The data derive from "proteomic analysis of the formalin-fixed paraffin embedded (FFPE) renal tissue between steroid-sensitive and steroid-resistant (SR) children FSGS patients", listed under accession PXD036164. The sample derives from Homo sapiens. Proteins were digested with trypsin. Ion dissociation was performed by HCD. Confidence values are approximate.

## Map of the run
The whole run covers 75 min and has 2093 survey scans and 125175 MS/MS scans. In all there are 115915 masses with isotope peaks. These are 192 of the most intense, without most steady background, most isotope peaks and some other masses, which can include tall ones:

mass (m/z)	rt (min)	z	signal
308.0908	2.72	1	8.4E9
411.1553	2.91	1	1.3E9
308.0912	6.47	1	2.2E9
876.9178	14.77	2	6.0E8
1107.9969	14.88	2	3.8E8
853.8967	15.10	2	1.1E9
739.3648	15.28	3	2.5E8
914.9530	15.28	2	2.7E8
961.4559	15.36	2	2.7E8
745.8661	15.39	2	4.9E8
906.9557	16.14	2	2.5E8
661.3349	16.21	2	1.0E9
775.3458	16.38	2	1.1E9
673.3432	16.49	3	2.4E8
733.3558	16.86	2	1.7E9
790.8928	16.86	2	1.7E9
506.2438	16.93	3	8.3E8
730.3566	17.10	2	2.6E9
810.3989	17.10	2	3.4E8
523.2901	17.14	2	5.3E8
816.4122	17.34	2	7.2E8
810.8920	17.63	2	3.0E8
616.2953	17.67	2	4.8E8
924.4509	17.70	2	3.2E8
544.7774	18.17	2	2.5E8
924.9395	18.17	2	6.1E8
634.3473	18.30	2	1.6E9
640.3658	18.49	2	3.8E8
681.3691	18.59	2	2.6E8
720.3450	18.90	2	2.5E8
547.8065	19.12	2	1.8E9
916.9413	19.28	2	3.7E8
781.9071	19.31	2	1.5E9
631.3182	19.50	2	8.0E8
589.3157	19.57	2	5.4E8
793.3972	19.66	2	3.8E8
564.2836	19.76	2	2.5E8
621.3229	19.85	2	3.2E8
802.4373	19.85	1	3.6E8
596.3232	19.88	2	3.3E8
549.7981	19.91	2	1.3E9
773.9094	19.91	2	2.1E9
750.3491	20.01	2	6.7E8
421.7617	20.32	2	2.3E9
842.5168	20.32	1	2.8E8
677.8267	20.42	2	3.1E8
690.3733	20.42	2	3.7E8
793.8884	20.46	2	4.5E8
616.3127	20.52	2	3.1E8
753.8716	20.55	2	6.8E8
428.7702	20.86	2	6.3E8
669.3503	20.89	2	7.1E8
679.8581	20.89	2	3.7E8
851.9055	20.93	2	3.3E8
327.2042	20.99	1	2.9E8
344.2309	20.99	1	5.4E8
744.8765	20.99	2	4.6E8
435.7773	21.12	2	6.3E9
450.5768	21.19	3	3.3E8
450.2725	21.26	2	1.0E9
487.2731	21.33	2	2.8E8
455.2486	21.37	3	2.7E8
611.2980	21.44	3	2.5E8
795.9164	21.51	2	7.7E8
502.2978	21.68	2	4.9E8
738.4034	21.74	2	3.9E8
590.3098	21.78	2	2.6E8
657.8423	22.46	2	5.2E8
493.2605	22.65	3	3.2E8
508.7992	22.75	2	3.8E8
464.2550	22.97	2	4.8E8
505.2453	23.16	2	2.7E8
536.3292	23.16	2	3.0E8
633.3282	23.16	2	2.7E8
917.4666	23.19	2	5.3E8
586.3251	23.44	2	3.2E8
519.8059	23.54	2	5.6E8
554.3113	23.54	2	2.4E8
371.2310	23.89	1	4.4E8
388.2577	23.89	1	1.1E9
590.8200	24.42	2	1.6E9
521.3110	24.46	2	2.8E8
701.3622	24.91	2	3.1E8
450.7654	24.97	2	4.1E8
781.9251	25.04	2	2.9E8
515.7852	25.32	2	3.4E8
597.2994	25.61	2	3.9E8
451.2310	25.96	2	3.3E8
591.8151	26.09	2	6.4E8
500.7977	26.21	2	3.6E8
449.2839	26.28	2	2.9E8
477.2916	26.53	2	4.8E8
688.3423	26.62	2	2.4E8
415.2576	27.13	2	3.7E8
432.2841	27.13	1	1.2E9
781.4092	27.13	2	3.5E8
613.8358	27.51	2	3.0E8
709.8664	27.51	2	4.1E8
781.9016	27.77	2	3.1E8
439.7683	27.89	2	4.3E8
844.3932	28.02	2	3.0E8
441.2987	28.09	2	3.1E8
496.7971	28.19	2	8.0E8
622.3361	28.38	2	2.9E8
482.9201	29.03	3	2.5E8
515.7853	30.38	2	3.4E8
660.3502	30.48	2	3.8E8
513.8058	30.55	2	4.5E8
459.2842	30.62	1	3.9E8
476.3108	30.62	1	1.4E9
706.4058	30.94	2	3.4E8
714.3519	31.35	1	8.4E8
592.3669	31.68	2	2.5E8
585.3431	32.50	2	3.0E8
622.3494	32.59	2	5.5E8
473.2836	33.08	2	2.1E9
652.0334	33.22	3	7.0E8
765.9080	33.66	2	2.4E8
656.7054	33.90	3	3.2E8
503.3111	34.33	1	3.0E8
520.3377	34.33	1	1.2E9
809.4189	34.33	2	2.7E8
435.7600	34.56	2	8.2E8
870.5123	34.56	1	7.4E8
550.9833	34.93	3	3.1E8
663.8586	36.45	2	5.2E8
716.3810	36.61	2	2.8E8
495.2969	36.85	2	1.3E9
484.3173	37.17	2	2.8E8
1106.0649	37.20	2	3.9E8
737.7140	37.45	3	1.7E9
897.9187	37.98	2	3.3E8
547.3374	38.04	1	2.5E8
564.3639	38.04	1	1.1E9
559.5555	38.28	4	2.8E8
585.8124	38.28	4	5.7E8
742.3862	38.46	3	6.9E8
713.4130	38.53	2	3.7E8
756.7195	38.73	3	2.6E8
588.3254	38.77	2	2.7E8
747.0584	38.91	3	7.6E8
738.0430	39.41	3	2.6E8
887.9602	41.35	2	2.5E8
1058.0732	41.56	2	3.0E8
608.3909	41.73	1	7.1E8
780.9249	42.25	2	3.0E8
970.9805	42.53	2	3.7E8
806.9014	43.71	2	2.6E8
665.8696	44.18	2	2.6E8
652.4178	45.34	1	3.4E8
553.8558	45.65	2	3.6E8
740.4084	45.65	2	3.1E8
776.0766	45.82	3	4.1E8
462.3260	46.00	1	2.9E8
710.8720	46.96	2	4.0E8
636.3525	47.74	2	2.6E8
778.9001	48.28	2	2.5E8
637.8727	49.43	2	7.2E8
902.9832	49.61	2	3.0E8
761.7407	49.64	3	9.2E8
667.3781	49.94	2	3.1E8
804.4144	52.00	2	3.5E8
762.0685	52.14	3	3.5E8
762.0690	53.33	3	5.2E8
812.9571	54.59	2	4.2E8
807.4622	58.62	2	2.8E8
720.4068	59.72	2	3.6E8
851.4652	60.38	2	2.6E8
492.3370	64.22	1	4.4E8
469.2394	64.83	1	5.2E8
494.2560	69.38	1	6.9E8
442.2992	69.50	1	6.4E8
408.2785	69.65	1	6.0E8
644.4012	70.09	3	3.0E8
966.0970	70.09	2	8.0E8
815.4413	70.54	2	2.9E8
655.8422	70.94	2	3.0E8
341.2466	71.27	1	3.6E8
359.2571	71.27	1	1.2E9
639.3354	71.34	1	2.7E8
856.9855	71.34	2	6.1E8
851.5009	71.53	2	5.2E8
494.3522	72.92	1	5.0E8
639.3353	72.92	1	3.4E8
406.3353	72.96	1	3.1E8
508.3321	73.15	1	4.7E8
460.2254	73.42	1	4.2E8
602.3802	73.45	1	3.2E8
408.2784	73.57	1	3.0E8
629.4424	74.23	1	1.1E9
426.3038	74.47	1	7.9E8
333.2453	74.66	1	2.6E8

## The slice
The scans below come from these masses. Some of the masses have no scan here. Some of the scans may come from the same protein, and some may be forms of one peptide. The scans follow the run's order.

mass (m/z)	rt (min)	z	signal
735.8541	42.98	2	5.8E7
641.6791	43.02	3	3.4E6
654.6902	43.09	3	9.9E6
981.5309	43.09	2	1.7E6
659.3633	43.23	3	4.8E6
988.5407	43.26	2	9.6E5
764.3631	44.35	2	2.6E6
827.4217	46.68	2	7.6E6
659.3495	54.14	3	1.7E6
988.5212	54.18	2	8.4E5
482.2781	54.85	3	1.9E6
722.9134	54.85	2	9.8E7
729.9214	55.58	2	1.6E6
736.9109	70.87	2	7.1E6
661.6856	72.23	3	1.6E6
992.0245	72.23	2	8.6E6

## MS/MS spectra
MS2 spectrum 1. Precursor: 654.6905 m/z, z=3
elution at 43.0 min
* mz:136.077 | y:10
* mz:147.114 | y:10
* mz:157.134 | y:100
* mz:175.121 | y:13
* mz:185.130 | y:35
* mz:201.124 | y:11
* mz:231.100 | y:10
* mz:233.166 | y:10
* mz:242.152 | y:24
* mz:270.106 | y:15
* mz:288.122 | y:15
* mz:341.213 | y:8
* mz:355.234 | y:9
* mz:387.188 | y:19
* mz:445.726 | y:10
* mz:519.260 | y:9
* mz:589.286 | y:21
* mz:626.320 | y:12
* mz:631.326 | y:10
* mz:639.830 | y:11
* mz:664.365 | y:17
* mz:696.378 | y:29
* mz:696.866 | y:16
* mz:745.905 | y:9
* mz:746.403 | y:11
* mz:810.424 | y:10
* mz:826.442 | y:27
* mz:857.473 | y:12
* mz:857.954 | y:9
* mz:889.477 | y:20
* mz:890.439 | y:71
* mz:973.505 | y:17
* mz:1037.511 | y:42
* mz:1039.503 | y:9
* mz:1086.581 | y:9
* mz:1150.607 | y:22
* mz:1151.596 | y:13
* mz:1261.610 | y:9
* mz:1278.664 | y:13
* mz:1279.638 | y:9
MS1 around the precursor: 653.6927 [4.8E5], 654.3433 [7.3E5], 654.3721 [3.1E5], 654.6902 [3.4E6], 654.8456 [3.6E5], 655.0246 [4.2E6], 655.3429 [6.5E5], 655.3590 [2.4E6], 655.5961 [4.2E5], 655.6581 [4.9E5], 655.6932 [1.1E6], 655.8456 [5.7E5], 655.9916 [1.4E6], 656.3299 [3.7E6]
Call: ALGTEVIQLFPEK[Methyl]GNM[Oxidation]GK, 60%; or ALGTEVIQLFPE[Methyl]KGNM[Oxidation]GK, 20%
Positional isomers that this scan does not fully resolve.
Fragment ions for the first candidate:
y1: 147.114
y8: 890.439
y8(2+): 445.726
y9: 1037.511
y9(2+): 519.260
y10: 1150.607
y11: 1278.664
y11(2+): 639.830
y12(2+): 696.378
y13(2+): 745.905
y14(2+): 810.424
y16(2+): 889.477
b2: 185.130
b3: 242.152
y8-CH4SO: 826.442
y11-NH3: 1261.610
y11-NH3(2+): 631.326
y16-CH4SO(2+): 857.473
a2: 157.134
internal TE: 231.100
internal GTE: 288.122
internal IQL: 355.234
internal GTEV: 387.188
y13(2+) iso1: 746.403

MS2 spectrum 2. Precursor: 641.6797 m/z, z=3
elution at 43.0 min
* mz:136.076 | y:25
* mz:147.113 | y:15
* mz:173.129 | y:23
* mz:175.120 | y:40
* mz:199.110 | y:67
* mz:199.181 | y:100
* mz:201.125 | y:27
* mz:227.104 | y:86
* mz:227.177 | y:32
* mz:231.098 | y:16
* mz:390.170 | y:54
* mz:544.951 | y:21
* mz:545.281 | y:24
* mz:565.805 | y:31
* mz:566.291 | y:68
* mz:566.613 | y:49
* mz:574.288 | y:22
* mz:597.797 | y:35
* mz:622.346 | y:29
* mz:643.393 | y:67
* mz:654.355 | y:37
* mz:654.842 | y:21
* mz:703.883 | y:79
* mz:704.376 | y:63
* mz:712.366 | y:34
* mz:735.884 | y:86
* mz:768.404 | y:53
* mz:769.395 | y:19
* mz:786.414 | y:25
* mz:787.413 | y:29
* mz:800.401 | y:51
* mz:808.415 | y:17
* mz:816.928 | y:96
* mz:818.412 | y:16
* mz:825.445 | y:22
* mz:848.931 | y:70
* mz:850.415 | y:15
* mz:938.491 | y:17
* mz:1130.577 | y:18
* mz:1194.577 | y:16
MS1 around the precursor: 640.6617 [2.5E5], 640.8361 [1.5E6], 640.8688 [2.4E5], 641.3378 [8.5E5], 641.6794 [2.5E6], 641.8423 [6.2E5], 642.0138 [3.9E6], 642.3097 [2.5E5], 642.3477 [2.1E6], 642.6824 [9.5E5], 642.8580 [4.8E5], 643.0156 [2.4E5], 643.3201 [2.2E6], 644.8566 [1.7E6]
Call: ILPEYLSNWTM[Oxidation]EK[Dimethyl]VR, 35%
Fragment ions:
y1: 175.120
y9: 1194.577
y9(2+): 597.797
y10(2+): 654.355
y11(2+): 735.884
y12(2+): 800.401
y13(2+): 848.931
b2: 227.177
y8-H2O(2+): 545.281
y9-CH4SO(2+): 565.805
y10-CH4SO(2+): 622.346
y11-CH4SO(2+): 703.883
y12-CH4SO(2+): 768.404
y13-CH4SO(2+): 816.928
a2: 199.181
internal PEY: 390.170
imm Y: 136.076

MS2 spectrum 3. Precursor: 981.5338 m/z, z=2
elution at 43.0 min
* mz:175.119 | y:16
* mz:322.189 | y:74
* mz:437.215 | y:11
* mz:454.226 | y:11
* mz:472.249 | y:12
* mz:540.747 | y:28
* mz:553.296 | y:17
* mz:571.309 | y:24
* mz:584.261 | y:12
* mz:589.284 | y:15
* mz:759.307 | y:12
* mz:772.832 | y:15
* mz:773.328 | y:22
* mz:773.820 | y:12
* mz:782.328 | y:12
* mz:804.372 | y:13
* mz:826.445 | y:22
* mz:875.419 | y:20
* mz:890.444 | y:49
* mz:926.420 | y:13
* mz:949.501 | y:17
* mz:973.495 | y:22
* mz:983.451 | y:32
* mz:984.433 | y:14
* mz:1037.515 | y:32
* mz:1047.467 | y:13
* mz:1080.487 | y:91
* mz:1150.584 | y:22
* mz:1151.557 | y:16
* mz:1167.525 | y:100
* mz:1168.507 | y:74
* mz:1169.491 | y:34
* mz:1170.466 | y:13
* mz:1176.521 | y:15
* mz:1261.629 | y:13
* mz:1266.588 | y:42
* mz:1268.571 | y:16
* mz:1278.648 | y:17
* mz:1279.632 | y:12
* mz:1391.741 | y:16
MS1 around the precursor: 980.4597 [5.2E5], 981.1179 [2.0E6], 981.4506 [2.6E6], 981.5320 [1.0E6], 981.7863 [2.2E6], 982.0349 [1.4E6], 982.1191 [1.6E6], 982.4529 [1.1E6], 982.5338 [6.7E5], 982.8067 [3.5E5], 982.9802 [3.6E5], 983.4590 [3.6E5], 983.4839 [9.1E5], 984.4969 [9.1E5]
Call: ALGTEVIQLFPEK[Methyl]GNM[Oxidation]GK, 25%; or ALGTEVIQLFPE[Methyl]KGNM[Oxidation]GK, 10%
Positional isomers that this scan does not fully resolve.
Fragment ions for the first candidate:
y8: 890.444
y9: 1037.515
y10: 1150.584
y11: 1278.648
y12: 1391.741
b5: 472.249
b6: 571.309
y8-CH4SO: 826.445
y11-NH3: 1261.629
b5-H2O: 454.226
b6-H2O: 553.296

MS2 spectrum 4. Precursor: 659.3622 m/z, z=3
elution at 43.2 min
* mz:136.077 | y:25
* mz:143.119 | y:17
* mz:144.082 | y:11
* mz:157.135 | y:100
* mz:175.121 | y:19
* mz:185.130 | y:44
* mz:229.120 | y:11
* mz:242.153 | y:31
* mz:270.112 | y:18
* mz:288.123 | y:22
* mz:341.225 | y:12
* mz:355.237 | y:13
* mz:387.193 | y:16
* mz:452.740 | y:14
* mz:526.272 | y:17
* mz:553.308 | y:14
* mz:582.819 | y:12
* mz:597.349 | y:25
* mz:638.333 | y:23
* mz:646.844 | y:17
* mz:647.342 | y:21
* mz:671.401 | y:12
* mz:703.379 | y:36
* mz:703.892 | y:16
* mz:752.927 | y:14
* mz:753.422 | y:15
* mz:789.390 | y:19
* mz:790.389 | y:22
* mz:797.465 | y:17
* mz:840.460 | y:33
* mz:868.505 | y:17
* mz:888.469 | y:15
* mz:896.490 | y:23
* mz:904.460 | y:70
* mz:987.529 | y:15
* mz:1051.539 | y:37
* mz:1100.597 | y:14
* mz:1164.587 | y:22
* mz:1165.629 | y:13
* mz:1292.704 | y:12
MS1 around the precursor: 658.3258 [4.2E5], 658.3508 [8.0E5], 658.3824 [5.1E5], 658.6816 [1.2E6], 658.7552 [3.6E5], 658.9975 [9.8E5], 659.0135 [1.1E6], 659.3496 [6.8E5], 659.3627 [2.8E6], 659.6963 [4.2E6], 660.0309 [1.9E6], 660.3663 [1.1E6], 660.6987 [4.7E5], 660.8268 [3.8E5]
Call: ALGTEVIQLFPEK[Dimethyl]GNM[Oxidation]GK, 25%; or ALGTEVIQLFPEKGNM[Oxidation]GK[Dimethyl], 5%
Positional isomers that this scan does not fully resolve.
Fragment ions for the first candidate:
y8: 904.460
y8(2+): 452.740
y9: 1051.539
y9(2+): 526.272
y10: 1164.587
y10(2+): 582.819
y11: 1292.704
y11(2+): 646.844
y12(2+): 703.379
y13(2+): 752.927
y16(2+): 896.490
b2: 185.130
b3: 242.153
y7-H2O: 789.390
y7-NH3: 790.389
y11-NH3(2+): 638.333
b6-H2O: 553.308
a2: 157.135
internal EV: 229.120
internal GTE-H2O: 270.112
internal GTE: 288.123
internal IQL: 355.237
internal GTEV: 387.193
y11(2+) iso1: 647.342
y13(2+) iso1: 753.422

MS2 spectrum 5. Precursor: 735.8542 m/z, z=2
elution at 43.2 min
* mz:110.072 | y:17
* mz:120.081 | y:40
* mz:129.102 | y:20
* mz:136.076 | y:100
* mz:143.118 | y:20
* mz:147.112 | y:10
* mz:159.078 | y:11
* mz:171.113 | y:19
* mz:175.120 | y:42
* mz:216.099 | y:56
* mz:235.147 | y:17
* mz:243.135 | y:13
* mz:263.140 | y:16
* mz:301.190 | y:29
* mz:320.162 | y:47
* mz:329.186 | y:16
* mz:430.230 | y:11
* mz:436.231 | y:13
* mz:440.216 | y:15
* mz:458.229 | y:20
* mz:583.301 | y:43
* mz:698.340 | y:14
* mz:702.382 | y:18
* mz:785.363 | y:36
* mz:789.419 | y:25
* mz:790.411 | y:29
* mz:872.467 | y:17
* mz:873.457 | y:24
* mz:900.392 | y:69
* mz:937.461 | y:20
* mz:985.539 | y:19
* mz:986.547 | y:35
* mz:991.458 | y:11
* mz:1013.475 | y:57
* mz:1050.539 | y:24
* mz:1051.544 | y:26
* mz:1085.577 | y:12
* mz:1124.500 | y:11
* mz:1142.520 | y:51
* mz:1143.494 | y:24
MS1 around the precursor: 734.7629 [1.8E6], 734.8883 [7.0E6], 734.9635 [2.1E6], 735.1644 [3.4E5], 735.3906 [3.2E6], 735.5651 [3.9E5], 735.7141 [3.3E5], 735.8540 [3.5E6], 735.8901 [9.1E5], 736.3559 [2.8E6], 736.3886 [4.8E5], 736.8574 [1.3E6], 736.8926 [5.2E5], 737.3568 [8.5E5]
Call: TGGLEIDSDFGGFR, 99%
Fragment ions:
y1: 175.120
y4: 436.231
y5: 583.301
y7: 785.363
y8: 900.392
y9: 1013.475
y10: 1142.520
b2: 159.078
b3: 216.099
b4: 329.186
b5: 458.229
y10-H2O: 1124.500
b5-H2O: 440.216
a4: 301.190
a5: 430.230
internal GL-CO: 143.118
internal GL: 171.113
internal LE: 243.135
imm F: 120.081

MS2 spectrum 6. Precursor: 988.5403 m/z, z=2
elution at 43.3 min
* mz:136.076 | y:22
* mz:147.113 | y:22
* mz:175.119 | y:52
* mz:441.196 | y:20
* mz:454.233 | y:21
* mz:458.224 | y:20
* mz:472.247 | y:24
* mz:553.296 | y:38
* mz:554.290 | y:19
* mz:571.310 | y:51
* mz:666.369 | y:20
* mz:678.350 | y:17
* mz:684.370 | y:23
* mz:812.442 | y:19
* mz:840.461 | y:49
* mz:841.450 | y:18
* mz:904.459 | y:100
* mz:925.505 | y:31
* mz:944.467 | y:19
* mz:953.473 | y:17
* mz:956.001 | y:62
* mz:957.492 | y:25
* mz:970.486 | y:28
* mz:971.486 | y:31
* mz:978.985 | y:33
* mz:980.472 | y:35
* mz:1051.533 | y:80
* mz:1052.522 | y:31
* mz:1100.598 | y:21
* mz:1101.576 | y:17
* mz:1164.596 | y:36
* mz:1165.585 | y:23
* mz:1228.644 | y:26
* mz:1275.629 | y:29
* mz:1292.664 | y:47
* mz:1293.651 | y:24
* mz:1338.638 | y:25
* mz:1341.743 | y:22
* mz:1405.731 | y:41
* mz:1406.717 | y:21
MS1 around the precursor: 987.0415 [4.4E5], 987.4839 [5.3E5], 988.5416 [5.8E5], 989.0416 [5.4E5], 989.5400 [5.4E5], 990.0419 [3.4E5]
Call: ALGTEVIQLFPEK[Dimethyl]GNM[Oxidation]GK, 35%
Fragment ions:
y1: 147.113
y6: 678.350
y8: 904.459
y9: 1051.533
y10: 1164.596
y11: 1292.664
y12: 1405.731
b5: 472.247
b6: 571.310
b8: 812.442
y8-CH4SO: 840.461
y11-NH3: 1275.629
b5-H2O: 454.233
b6-H2O: 553.296
internal PEK[Dimethyl]GN: 554.290

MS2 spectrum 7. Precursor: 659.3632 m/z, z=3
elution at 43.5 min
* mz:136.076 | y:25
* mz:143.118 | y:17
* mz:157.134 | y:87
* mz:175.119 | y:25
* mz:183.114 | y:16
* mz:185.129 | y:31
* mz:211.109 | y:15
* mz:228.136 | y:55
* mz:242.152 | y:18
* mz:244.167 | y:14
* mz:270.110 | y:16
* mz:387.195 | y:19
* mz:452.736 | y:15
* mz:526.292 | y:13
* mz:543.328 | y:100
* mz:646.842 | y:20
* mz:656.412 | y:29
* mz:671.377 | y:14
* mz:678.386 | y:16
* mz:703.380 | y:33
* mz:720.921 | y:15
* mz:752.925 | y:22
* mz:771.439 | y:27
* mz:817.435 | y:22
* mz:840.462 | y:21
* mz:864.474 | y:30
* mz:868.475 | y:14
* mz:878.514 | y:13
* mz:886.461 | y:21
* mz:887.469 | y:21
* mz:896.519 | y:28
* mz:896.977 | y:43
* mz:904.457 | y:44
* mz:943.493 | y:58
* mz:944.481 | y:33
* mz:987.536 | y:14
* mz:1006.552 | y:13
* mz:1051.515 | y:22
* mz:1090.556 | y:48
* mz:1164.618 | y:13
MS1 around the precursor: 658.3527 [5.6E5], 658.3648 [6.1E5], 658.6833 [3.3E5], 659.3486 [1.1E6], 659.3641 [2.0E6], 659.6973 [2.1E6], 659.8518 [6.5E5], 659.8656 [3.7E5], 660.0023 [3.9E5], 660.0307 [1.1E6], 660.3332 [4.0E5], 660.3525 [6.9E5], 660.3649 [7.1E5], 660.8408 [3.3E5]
Call: ALGTEVIQLFPEK[Dimethyl]GNM[Oxidation]GK, 60%; or ALGTEVIQLFPEKGNM[Oxidation]GK[Dimethyl], 15%; or ALGTEVIQLFP[Oxidation]EK[Dimethyl]GNMGK, 5%
Positional isomers that this scan does not fully resolve.
Fragment ions for the first candidate:
y8: 904.457
y8(2+): 452.736
y9: 1051.515
y10: 1164.618
y11(2+): 646.842
y12(2+): 703.380
y13(2+): 752.925
y14(2+): 817.435
b2: 185.129
b3: 242.152
y8-CH4SO: 840.462
y8-H2O: 886.461
y9-CH4SO: 987.536
y13-CH4SO(2+): 720.921
y16-H2O(2+): 887.469
y17-NH3(2+): 944.481
a2: 157.134

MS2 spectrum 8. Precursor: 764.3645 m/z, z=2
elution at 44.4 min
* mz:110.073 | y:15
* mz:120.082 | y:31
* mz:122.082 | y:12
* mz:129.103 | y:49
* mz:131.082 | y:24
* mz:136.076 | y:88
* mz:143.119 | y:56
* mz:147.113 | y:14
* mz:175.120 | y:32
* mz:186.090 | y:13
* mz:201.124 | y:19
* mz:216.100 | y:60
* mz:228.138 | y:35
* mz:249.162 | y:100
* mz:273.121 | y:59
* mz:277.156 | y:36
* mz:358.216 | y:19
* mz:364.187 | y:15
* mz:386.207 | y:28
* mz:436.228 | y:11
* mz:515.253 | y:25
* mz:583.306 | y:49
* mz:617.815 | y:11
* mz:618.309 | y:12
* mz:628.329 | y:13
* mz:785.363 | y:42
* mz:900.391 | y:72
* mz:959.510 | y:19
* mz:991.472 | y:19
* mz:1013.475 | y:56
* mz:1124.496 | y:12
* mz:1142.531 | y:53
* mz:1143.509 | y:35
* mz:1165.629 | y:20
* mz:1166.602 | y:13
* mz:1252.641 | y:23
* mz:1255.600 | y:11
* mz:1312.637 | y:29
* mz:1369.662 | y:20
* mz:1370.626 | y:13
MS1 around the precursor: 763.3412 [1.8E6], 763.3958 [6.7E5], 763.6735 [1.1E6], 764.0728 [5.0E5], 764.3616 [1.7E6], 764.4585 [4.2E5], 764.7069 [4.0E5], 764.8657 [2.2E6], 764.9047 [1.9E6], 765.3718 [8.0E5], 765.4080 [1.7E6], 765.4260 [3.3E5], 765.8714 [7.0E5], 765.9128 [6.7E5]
Relative to scan 5, the neutral mass is about 57.02 Da heavier. The peaks in common include scan 5's y1, y4, y5, y7, y8, y9 and y10. Moved by the same mass: that scan's b2 to 216.100, b3 to 273.121, b4 to 386.207, b5 to 515.253.
Call: [Carbamidomethyl]-TGGLEIDSDFGGFR, 85%
Fragment ions:
y1: 175.120
y4: 436.228
y5: 583.306
y7: 785.363
y8: 900.391
y9: 1013.475
y10: 1142.531
y11: 1255.600
y12: 1312.637
y13: 1369.662
b2: 216.100
b3: 273.121
b4: 386.207
b5: 515.253
b6: 628.329
y10-H2O: 1124.496
a1: 131.082
imm F: 120.082

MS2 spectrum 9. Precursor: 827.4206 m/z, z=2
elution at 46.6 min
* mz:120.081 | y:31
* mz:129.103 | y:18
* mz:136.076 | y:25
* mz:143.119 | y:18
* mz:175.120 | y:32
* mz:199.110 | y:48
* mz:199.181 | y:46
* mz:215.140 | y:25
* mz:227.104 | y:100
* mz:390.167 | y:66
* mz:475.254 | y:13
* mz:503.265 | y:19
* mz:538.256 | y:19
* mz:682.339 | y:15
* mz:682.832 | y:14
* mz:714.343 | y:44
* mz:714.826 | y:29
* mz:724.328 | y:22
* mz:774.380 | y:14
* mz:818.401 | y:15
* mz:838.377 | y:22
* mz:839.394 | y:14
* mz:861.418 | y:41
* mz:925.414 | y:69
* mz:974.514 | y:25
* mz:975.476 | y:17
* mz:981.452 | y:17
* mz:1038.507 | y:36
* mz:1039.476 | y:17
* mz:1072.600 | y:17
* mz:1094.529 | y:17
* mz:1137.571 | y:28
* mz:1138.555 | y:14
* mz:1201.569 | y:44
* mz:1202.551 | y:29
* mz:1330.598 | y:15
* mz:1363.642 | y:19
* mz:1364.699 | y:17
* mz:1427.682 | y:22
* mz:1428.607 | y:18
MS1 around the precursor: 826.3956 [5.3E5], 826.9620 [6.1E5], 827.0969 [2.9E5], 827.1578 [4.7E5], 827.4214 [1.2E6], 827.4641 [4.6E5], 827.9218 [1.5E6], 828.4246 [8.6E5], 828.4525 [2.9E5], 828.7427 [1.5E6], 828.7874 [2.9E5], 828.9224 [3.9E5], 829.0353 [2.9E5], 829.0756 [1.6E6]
Call: ILPEYLSNWTM[Oxidation]E[Methyl]K, 70%; or ILPEYLSNWTM[Oxidation]EK[Methyl], 20%
Positional isomers that this scan does not fully resolve.
Fragment ions for the first candidate:
y4: 538.256
y5: 724.328
y6: 838.377
y7: 925.414
y8: 1038.507
y9: 1201.569
y10: 1330.598
y11(2+): 714.343
y1-H2O: 129.103
y6-CH4SO: 774.380
y7-CH4SO: 861.418
y9-CH4SO: 1137.571
a2: 199.181
precursor-H2O(2+): 818.401
internal PEY: 390.167
imm Y: 136.076

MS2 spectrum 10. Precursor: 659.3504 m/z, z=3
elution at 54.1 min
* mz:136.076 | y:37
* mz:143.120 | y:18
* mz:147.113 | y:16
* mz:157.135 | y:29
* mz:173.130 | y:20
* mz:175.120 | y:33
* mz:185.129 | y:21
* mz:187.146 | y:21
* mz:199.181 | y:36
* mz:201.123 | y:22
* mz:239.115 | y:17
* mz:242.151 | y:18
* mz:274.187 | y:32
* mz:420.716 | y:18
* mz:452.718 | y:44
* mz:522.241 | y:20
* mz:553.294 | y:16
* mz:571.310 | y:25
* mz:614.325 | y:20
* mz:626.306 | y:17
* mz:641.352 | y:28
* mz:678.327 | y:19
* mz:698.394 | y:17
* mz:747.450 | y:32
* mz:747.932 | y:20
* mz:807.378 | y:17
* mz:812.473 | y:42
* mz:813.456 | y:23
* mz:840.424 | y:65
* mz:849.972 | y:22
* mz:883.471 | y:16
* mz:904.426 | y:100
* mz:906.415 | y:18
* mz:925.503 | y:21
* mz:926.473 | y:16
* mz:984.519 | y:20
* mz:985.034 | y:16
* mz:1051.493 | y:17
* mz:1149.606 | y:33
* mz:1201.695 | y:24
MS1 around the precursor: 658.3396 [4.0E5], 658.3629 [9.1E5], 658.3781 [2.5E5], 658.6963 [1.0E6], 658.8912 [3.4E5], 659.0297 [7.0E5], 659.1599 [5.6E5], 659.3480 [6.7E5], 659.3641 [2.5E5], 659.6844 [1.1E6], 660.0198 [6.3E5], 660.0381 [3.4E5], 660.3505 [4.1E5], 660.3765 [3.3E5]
Call: ALGTEVIQLFPEK[Formyl]GNM[Oxidation]GK, 90%
Fragment ions:
y1: 147.113
y5: 522.241
y6: 678.327
y7: 807.378
y8: 904.426
y8(2+): 452.718
y9: 1051.493
b2: 185.129
b3: 242.151
b6: 571.310
y6-CH4SO: 614.325
y8-CH4SO: 840.424
y8-CH4SO(2+): 420.716
b6-H2O: 553.294
a2: 157.135

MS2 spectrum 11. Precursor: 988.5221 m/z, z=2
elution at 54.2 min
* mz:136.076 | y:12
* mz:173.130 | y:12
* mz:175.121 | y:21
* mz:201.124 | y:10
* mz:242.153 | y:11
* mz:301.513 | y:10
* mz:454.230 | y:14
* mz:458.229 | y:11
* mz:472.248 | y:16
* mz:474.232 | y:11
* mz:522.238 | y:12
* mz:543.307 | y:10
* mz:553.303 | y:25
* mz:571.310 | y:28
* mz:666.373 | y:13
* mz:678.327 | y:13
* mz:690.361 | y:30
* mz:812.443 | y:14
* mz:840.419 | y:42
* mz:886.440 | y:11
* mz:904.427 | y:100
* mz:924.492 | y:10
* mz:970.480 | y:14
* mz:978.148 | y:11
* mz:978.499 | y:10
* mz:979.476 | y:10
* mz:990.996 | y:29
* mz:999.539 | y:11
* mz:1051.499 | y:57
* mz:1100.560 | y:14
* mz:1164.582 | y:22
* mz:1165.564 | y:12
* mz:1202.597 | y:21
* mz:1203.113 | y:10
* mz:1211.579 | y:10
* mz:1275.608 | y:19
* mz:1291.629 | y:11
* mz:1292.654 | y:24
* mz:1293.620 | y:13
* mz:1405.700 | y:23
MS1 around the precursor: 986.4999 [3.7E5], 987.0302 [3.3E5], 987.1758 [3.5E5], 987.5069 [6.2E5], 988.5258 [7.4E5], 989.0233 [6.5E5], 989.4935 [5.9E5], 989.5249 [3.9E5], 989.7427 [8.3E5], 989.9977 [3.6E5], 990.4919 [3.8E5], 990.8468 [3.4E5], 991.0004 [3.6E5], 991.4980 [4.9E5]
The same neutral mass as scan 10, at another charge and at about the same time. The peaks in common include that scan's b3, b6, y5, y6, y8 and y9.
Call: ALGTEVIQLFPEK[Formyl]GNM[Oxidation]GK, 90%
Fragment ions:
y5: 522.238
y6: 678.327
y8: 904.427
y9: 1051.499
y10: 1164.582
y11: 1292.654
y12: 1405.700
b3: 242.153
b5: 472.248
b6: 571.310
b8: 812.443
y11-NH3: 1275.608
b5-H2O: 454.230
b6-H2O: 553.303
b7-H2O: 666.373

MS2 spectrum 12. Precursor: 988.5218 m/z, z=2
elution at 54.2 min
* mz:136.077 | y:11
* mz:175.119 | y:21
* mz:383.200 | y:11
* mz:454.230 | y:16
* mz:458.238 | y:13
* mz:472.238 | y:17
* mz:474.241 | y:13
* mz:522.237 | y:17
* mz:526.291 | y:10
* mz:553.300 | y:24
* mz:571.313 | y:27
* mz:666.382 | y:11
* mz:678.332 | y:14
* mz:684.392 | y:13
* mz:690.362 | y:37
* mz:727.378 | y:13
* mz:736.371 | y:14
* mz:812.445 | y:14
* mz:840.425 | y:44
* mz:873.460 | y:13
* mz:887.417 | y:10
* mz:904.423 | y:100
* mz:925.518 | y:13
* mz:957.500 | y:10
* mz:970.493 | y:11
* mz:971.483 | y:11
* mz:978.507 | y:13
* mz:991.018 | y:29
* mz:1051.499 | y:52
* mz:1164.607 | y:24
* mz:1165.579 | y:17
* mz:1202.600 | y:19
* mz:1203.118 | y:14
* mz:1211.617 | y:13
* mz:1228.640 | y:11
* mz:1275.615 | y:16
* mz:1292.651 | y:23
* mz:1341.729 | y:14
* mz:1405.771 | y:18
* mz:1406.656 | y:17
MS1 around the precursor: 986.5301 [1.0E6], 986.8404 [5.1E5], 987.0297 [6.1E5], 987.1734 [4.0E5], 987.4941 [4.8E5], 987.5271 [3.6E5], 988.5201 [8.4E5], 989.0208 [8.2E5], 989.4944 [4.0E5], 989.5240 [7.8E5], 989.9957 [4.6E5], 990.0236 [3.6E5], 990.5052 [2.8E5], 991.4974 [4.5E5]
Call: ALGTEVIQLFPEK[Formyl]GNM[Oxidation]GK, 40%
Fragment ions:
y5: 522.237
y6: 678.332
y8: 904.423
y9: 1051.499
y11: 1292.651
b5: 472.238
b6: 571.313
b7: 684.392
b8: 812.445
b9: 925.518
y5-CH4SO: 458.238
y8-CH4SO: 840.425
y11-CH4SO: 1228.640
y11-NH3: 1275.615
y12-CH4SO: 1341.729
b5-H2O: 454.230
b6-H2O: 553.300
b7-H2O: 666.382

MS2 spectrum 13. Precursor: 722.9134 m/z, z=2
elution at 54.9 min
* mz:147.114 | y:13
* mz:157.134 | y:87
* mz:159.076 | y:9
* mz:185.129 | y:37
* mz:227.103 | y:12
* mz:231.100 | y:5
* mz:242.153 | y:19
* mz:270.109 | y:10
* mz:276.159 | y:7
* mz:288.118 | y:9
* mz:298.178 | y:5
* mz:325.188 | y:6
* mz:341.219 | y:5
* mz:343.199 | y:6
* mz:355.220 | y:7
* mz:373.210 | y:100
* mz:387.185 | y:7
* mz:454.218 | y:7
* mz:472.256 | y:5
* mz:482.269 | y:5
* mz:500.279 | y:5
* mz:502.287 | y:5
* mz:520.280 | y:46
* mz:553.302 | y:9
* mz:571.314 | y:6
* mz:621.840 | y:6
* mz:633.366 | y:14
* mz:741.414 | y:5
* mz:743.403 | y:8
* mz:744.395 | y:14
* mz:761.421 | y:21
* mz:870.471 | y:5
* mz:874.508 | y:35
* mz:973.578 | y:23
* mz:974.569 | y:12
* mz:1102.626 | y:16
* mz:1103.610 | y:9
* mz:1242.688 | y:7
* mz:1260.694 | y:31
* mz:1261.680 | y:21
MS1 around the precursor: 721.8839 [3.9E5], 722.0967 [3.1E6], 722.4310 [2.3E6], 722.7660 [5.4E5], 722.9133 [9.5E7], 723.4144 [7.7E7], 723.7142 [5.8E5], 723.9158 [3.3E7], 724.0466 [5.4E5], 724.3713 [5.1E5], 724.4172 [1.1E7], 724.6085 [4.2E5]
Relative to scan 10, this peptide measures about 531.22 Da lighter. The peaks in common include scan 10's b2, b3, b6 and y1. Moved by the same mass: that scan's y7 to 276.159 (y2 here), y8 to 373.210 (y3 here), y9 to 520.280 (y4 here).
Call: ALGTEVIQLFPEK, 99%
Fragment ions:
y1: 147.114
y2: 276.159
y3: 373.210
y4: 520.280
y5: 633.366
y6: 761.421
y7: 874.508
y8: 973.578
y9: 1102.626
y11: 1260.694
b2: 185.129
b3: 242.153
b4: 343.199
b6: 571.314
y6-NH3: 744.395
y11-H2O: 1242.688
y11-H2O(2+): 621.840
b4-H2O: 325.188
b6-H2O: 553.302
a2: 157.134
internal GT: 159.076
internal PE: 227.103
internal TE: 231.100
internal VIQ: 341.219

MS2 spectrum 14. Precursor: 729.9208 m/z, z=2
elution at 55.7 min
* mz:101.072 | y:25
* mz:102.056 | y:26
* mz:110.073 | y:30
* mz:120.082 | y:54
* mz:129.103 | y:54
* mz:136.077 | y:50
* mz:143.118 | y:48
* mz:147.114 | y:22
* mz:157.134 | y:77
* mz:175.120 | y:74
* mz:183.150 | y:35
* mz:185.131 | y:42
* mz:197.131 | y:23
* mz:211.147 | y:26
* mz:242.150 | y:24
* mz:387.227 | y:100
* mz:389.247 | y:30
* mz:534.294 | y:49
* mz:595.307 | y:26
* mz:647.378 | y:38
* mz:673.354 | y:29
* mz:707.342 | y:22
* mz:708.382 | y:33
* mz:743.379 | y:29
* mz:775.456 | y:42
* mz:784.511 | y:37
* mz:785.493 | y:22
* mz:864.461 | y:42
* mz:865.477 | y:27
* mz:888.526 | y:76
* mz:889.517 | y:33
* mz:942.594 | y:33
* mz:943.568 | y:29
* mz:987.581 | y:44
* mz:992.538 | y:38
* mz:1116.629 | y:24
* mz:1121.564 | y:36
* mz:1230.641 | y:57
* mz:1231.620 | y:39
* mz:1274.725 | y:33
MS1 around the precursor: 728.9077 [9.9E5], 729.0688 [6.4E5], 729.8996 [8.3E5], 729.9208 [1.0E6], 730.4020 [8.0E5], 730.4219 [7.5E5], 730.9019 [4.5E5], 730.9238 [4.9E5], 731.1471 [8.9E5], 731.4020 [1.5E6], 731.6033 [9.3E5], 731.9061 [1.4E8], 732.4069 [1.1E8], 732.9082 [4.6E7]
Against scan 13, this peptide measures about 14.01 Da heavier. The peaks in common include that scan's b2, b3 and y1. Moved by the same mass: scan 13's y3 to 387.227, y4 to 534.294, y5 to 647.378, y7 to 888.526, y8 to 987.581.
Call: ALGTEVIQLFPE[Methyl]K, 85%
Fragment ions:
y1: 147.114
y3: 387.227
y4: 534.294
y5: 647.378
y7: 888.526
y8: 987.581
y9: 1116.629
b2: 185.131
b3: 242.150
y1-H2O: 129.103
a2: 157.134
imm Q: 101.072
imm E: 102.056
imm F: 120.082

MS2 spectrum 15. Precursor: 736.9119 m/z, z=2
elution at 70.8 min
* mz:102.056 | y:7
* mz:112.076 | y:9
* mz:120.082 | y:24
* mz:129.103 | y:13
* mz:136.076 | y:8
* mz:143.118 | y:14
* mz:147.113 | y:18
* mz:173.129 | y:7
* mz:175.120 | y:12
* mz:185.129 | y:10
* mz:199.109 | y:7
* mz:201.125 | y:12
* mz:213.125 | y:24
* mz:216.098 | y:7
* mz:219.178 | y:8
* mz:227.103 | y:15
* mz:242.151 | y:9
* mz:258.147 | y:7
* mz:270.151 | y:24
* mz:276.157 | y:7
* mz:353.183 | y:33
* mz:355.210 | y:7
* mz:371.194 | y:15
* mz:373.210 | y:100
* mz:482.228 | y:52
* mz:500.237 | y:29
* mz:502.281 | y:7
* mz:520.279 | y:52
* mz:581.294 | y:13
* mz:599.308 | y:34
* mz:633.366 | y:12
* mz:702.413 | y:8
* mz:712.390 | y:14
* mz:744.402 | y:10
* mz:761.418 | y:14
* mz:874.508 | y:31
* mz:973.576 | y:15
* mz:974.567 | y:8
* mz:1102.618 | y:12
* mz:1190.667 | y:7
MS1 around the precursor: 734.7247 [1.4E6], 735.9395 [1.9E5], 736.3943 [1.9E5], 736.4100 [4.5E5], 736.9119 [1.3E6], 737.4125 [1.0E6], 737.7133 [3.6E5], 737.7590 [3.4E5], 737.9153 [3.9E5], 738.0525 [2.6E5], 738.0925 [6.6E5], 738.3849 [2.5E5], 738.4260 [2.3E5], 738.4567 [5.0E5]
Compared with scan 13, this peptide measures about 28.00 Da heavier. Recurring here: that scan's y2, y3, y4, y5, y6, y7, y8 and y9. Moved by the same mass: that scan's b2 to 213.125, b4 to 371.194, b6 to 599.308.
Call: [Formyl]-ALGTEVIQLFPEK, 90%
Fragment ions:
y1: 147.113
y2: 276.157
y3: 373.210
y4: 520.279
y5: 633.366
y6: 761.418
y7: 874.508
y8: 973.576
y9: 1102.618
b2: 213.125
b4: 371.194
b5: 500.237
b6: 599.308
b7: 712.390
y1-H2O: 129.103
y2-H2O: 258.147
y6-NH3: 744.402
b4-H2O: 353.183
b5-H2O: 482.228
b6-H2O: 581.294
a2: 185.129
a3: 242.151
internal PE-CO: 199.109
internal PE: 227.103
imm E: 102.056
imm F: 120.082

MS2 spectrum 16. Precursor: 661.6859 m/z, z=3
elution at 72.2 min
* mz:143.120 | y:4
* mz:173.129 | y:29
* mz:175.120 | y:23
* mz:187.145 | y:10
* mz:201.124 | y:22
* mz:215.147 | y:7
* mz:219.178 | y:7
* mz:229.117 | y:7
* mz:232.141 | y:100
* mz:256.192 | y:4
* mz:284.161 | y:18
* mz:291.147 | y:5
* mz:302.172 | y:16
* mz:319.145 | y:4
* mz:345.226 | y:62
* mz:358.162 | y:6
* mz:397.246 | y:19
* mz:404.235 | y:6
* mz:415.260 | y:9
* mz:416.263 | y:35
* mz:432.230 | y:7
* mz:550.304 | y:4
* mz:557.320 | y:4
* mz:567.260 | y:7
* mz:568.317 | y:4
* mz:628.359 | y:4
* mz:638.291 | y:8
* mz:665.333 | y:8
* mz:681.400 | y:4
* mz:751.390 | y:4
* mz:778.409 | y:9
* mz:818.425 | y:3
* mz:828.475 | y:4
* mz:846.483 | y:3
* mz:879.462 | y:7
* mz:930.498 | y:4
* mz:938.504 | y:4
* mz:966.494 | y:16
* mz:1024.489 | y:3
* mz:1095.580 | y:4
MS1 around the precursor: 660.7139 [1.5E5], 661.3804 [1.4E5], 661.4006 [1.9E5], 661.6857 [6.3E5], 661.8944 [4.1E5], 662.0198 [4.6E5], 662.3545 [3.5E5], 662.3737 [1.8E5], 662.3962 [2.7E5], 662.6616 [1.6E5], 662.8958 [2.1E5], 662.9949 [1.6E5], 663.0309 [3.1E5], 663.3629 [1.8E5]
Call: SITIIGGGFLGSELAC[Trioxidation]ALGR, 90%
Fragment ions:
y1: 175.120
y2: 232.141
y3: 345.226
y4: 416.263
y5: 567.260
y6: 638.291
y7: 751.390
y10: 1024.489
b2: 201.124
b3: 302.172
b4: 415.260
b9: 846.483
b3-H2O: 284.161
b4-H2O: 397.246
b8-H2O: 681.400
b9-H2O: 828.475
a2: 173.129

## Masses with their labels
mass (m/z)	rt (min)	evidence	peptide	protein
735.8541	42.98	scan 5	TGGLEIDSDFGGFR	AIFM1
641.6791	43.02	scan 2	ILPEYLSNWTM[Oxidation]EK[Dimethyl]VR (only a guess)	AIFM1, if the peptide is right
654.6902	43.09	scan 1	ALGTEVIQLFPEK[Methyl]GNM[Oxidation]GK (site uncertain)	AIFM1
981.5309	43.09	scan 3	ALGTEVIQLFPEK[Methyl]GNM[Oxidation]GK (only a guess)	AIFM1, if the peptide is right
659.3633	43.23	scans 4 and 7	ALGTEVIQLFPEK[Dimethyl]GNM[Oxidation]GK (site uncertain)	AIFM1
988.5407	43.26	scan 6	ALGTEVIQLFPEK[Dimethyl]GNM[Oxidation]GK (only a guess)	AIFM1, if the peptide is right
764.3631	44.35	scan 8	[Carbamidomethyl]-TGGLEIDSDFGGFR	AIFM1
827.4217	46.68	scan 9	ILPEYLSNWTM[Oxidation]E[Methyl]K (site uncertain)	AIFM1
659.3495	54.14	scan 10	ALGTEVIQLFPEK[Formyl]GNM[Oxidation]GK	AIFM1
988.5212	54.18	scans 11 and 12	ALGTEVIQLFPEK[Formyl]GNM[Oxidation]GK	AIFM1
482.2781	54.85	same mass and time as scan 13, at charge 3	ALGTEVIQLFPEK	AIFM1
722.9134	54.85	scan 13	ALGTEVIQLFPEK	AIFM1
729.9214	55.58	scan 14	ALGTEVIQLFPE[Methyl]K	AIFM1
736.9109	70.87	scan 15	[Formyl]-ALGTEVIQLFPEK	AIFM1
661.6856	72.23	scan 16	SITIIGGGFLGSELAC[Trioxidation]ALGR	AIFM1
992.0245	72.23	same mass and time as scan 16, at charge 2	SITIIGGGFLGSELAC[Trioxidation]ALGR	AIFM1

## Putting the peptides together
- Scans 1, 5, 7, 8, 9, 10, 11, 13, 14, 15 and 16: 5 peptides of Apoptosis-inducing factor 1, mitochondrial (AIFM1, O95831). These scans cover residues 302-321, 325-355 and 409-422 of its 613 residues. Scans 2, 3, 4, 6 and 12 may belong here too.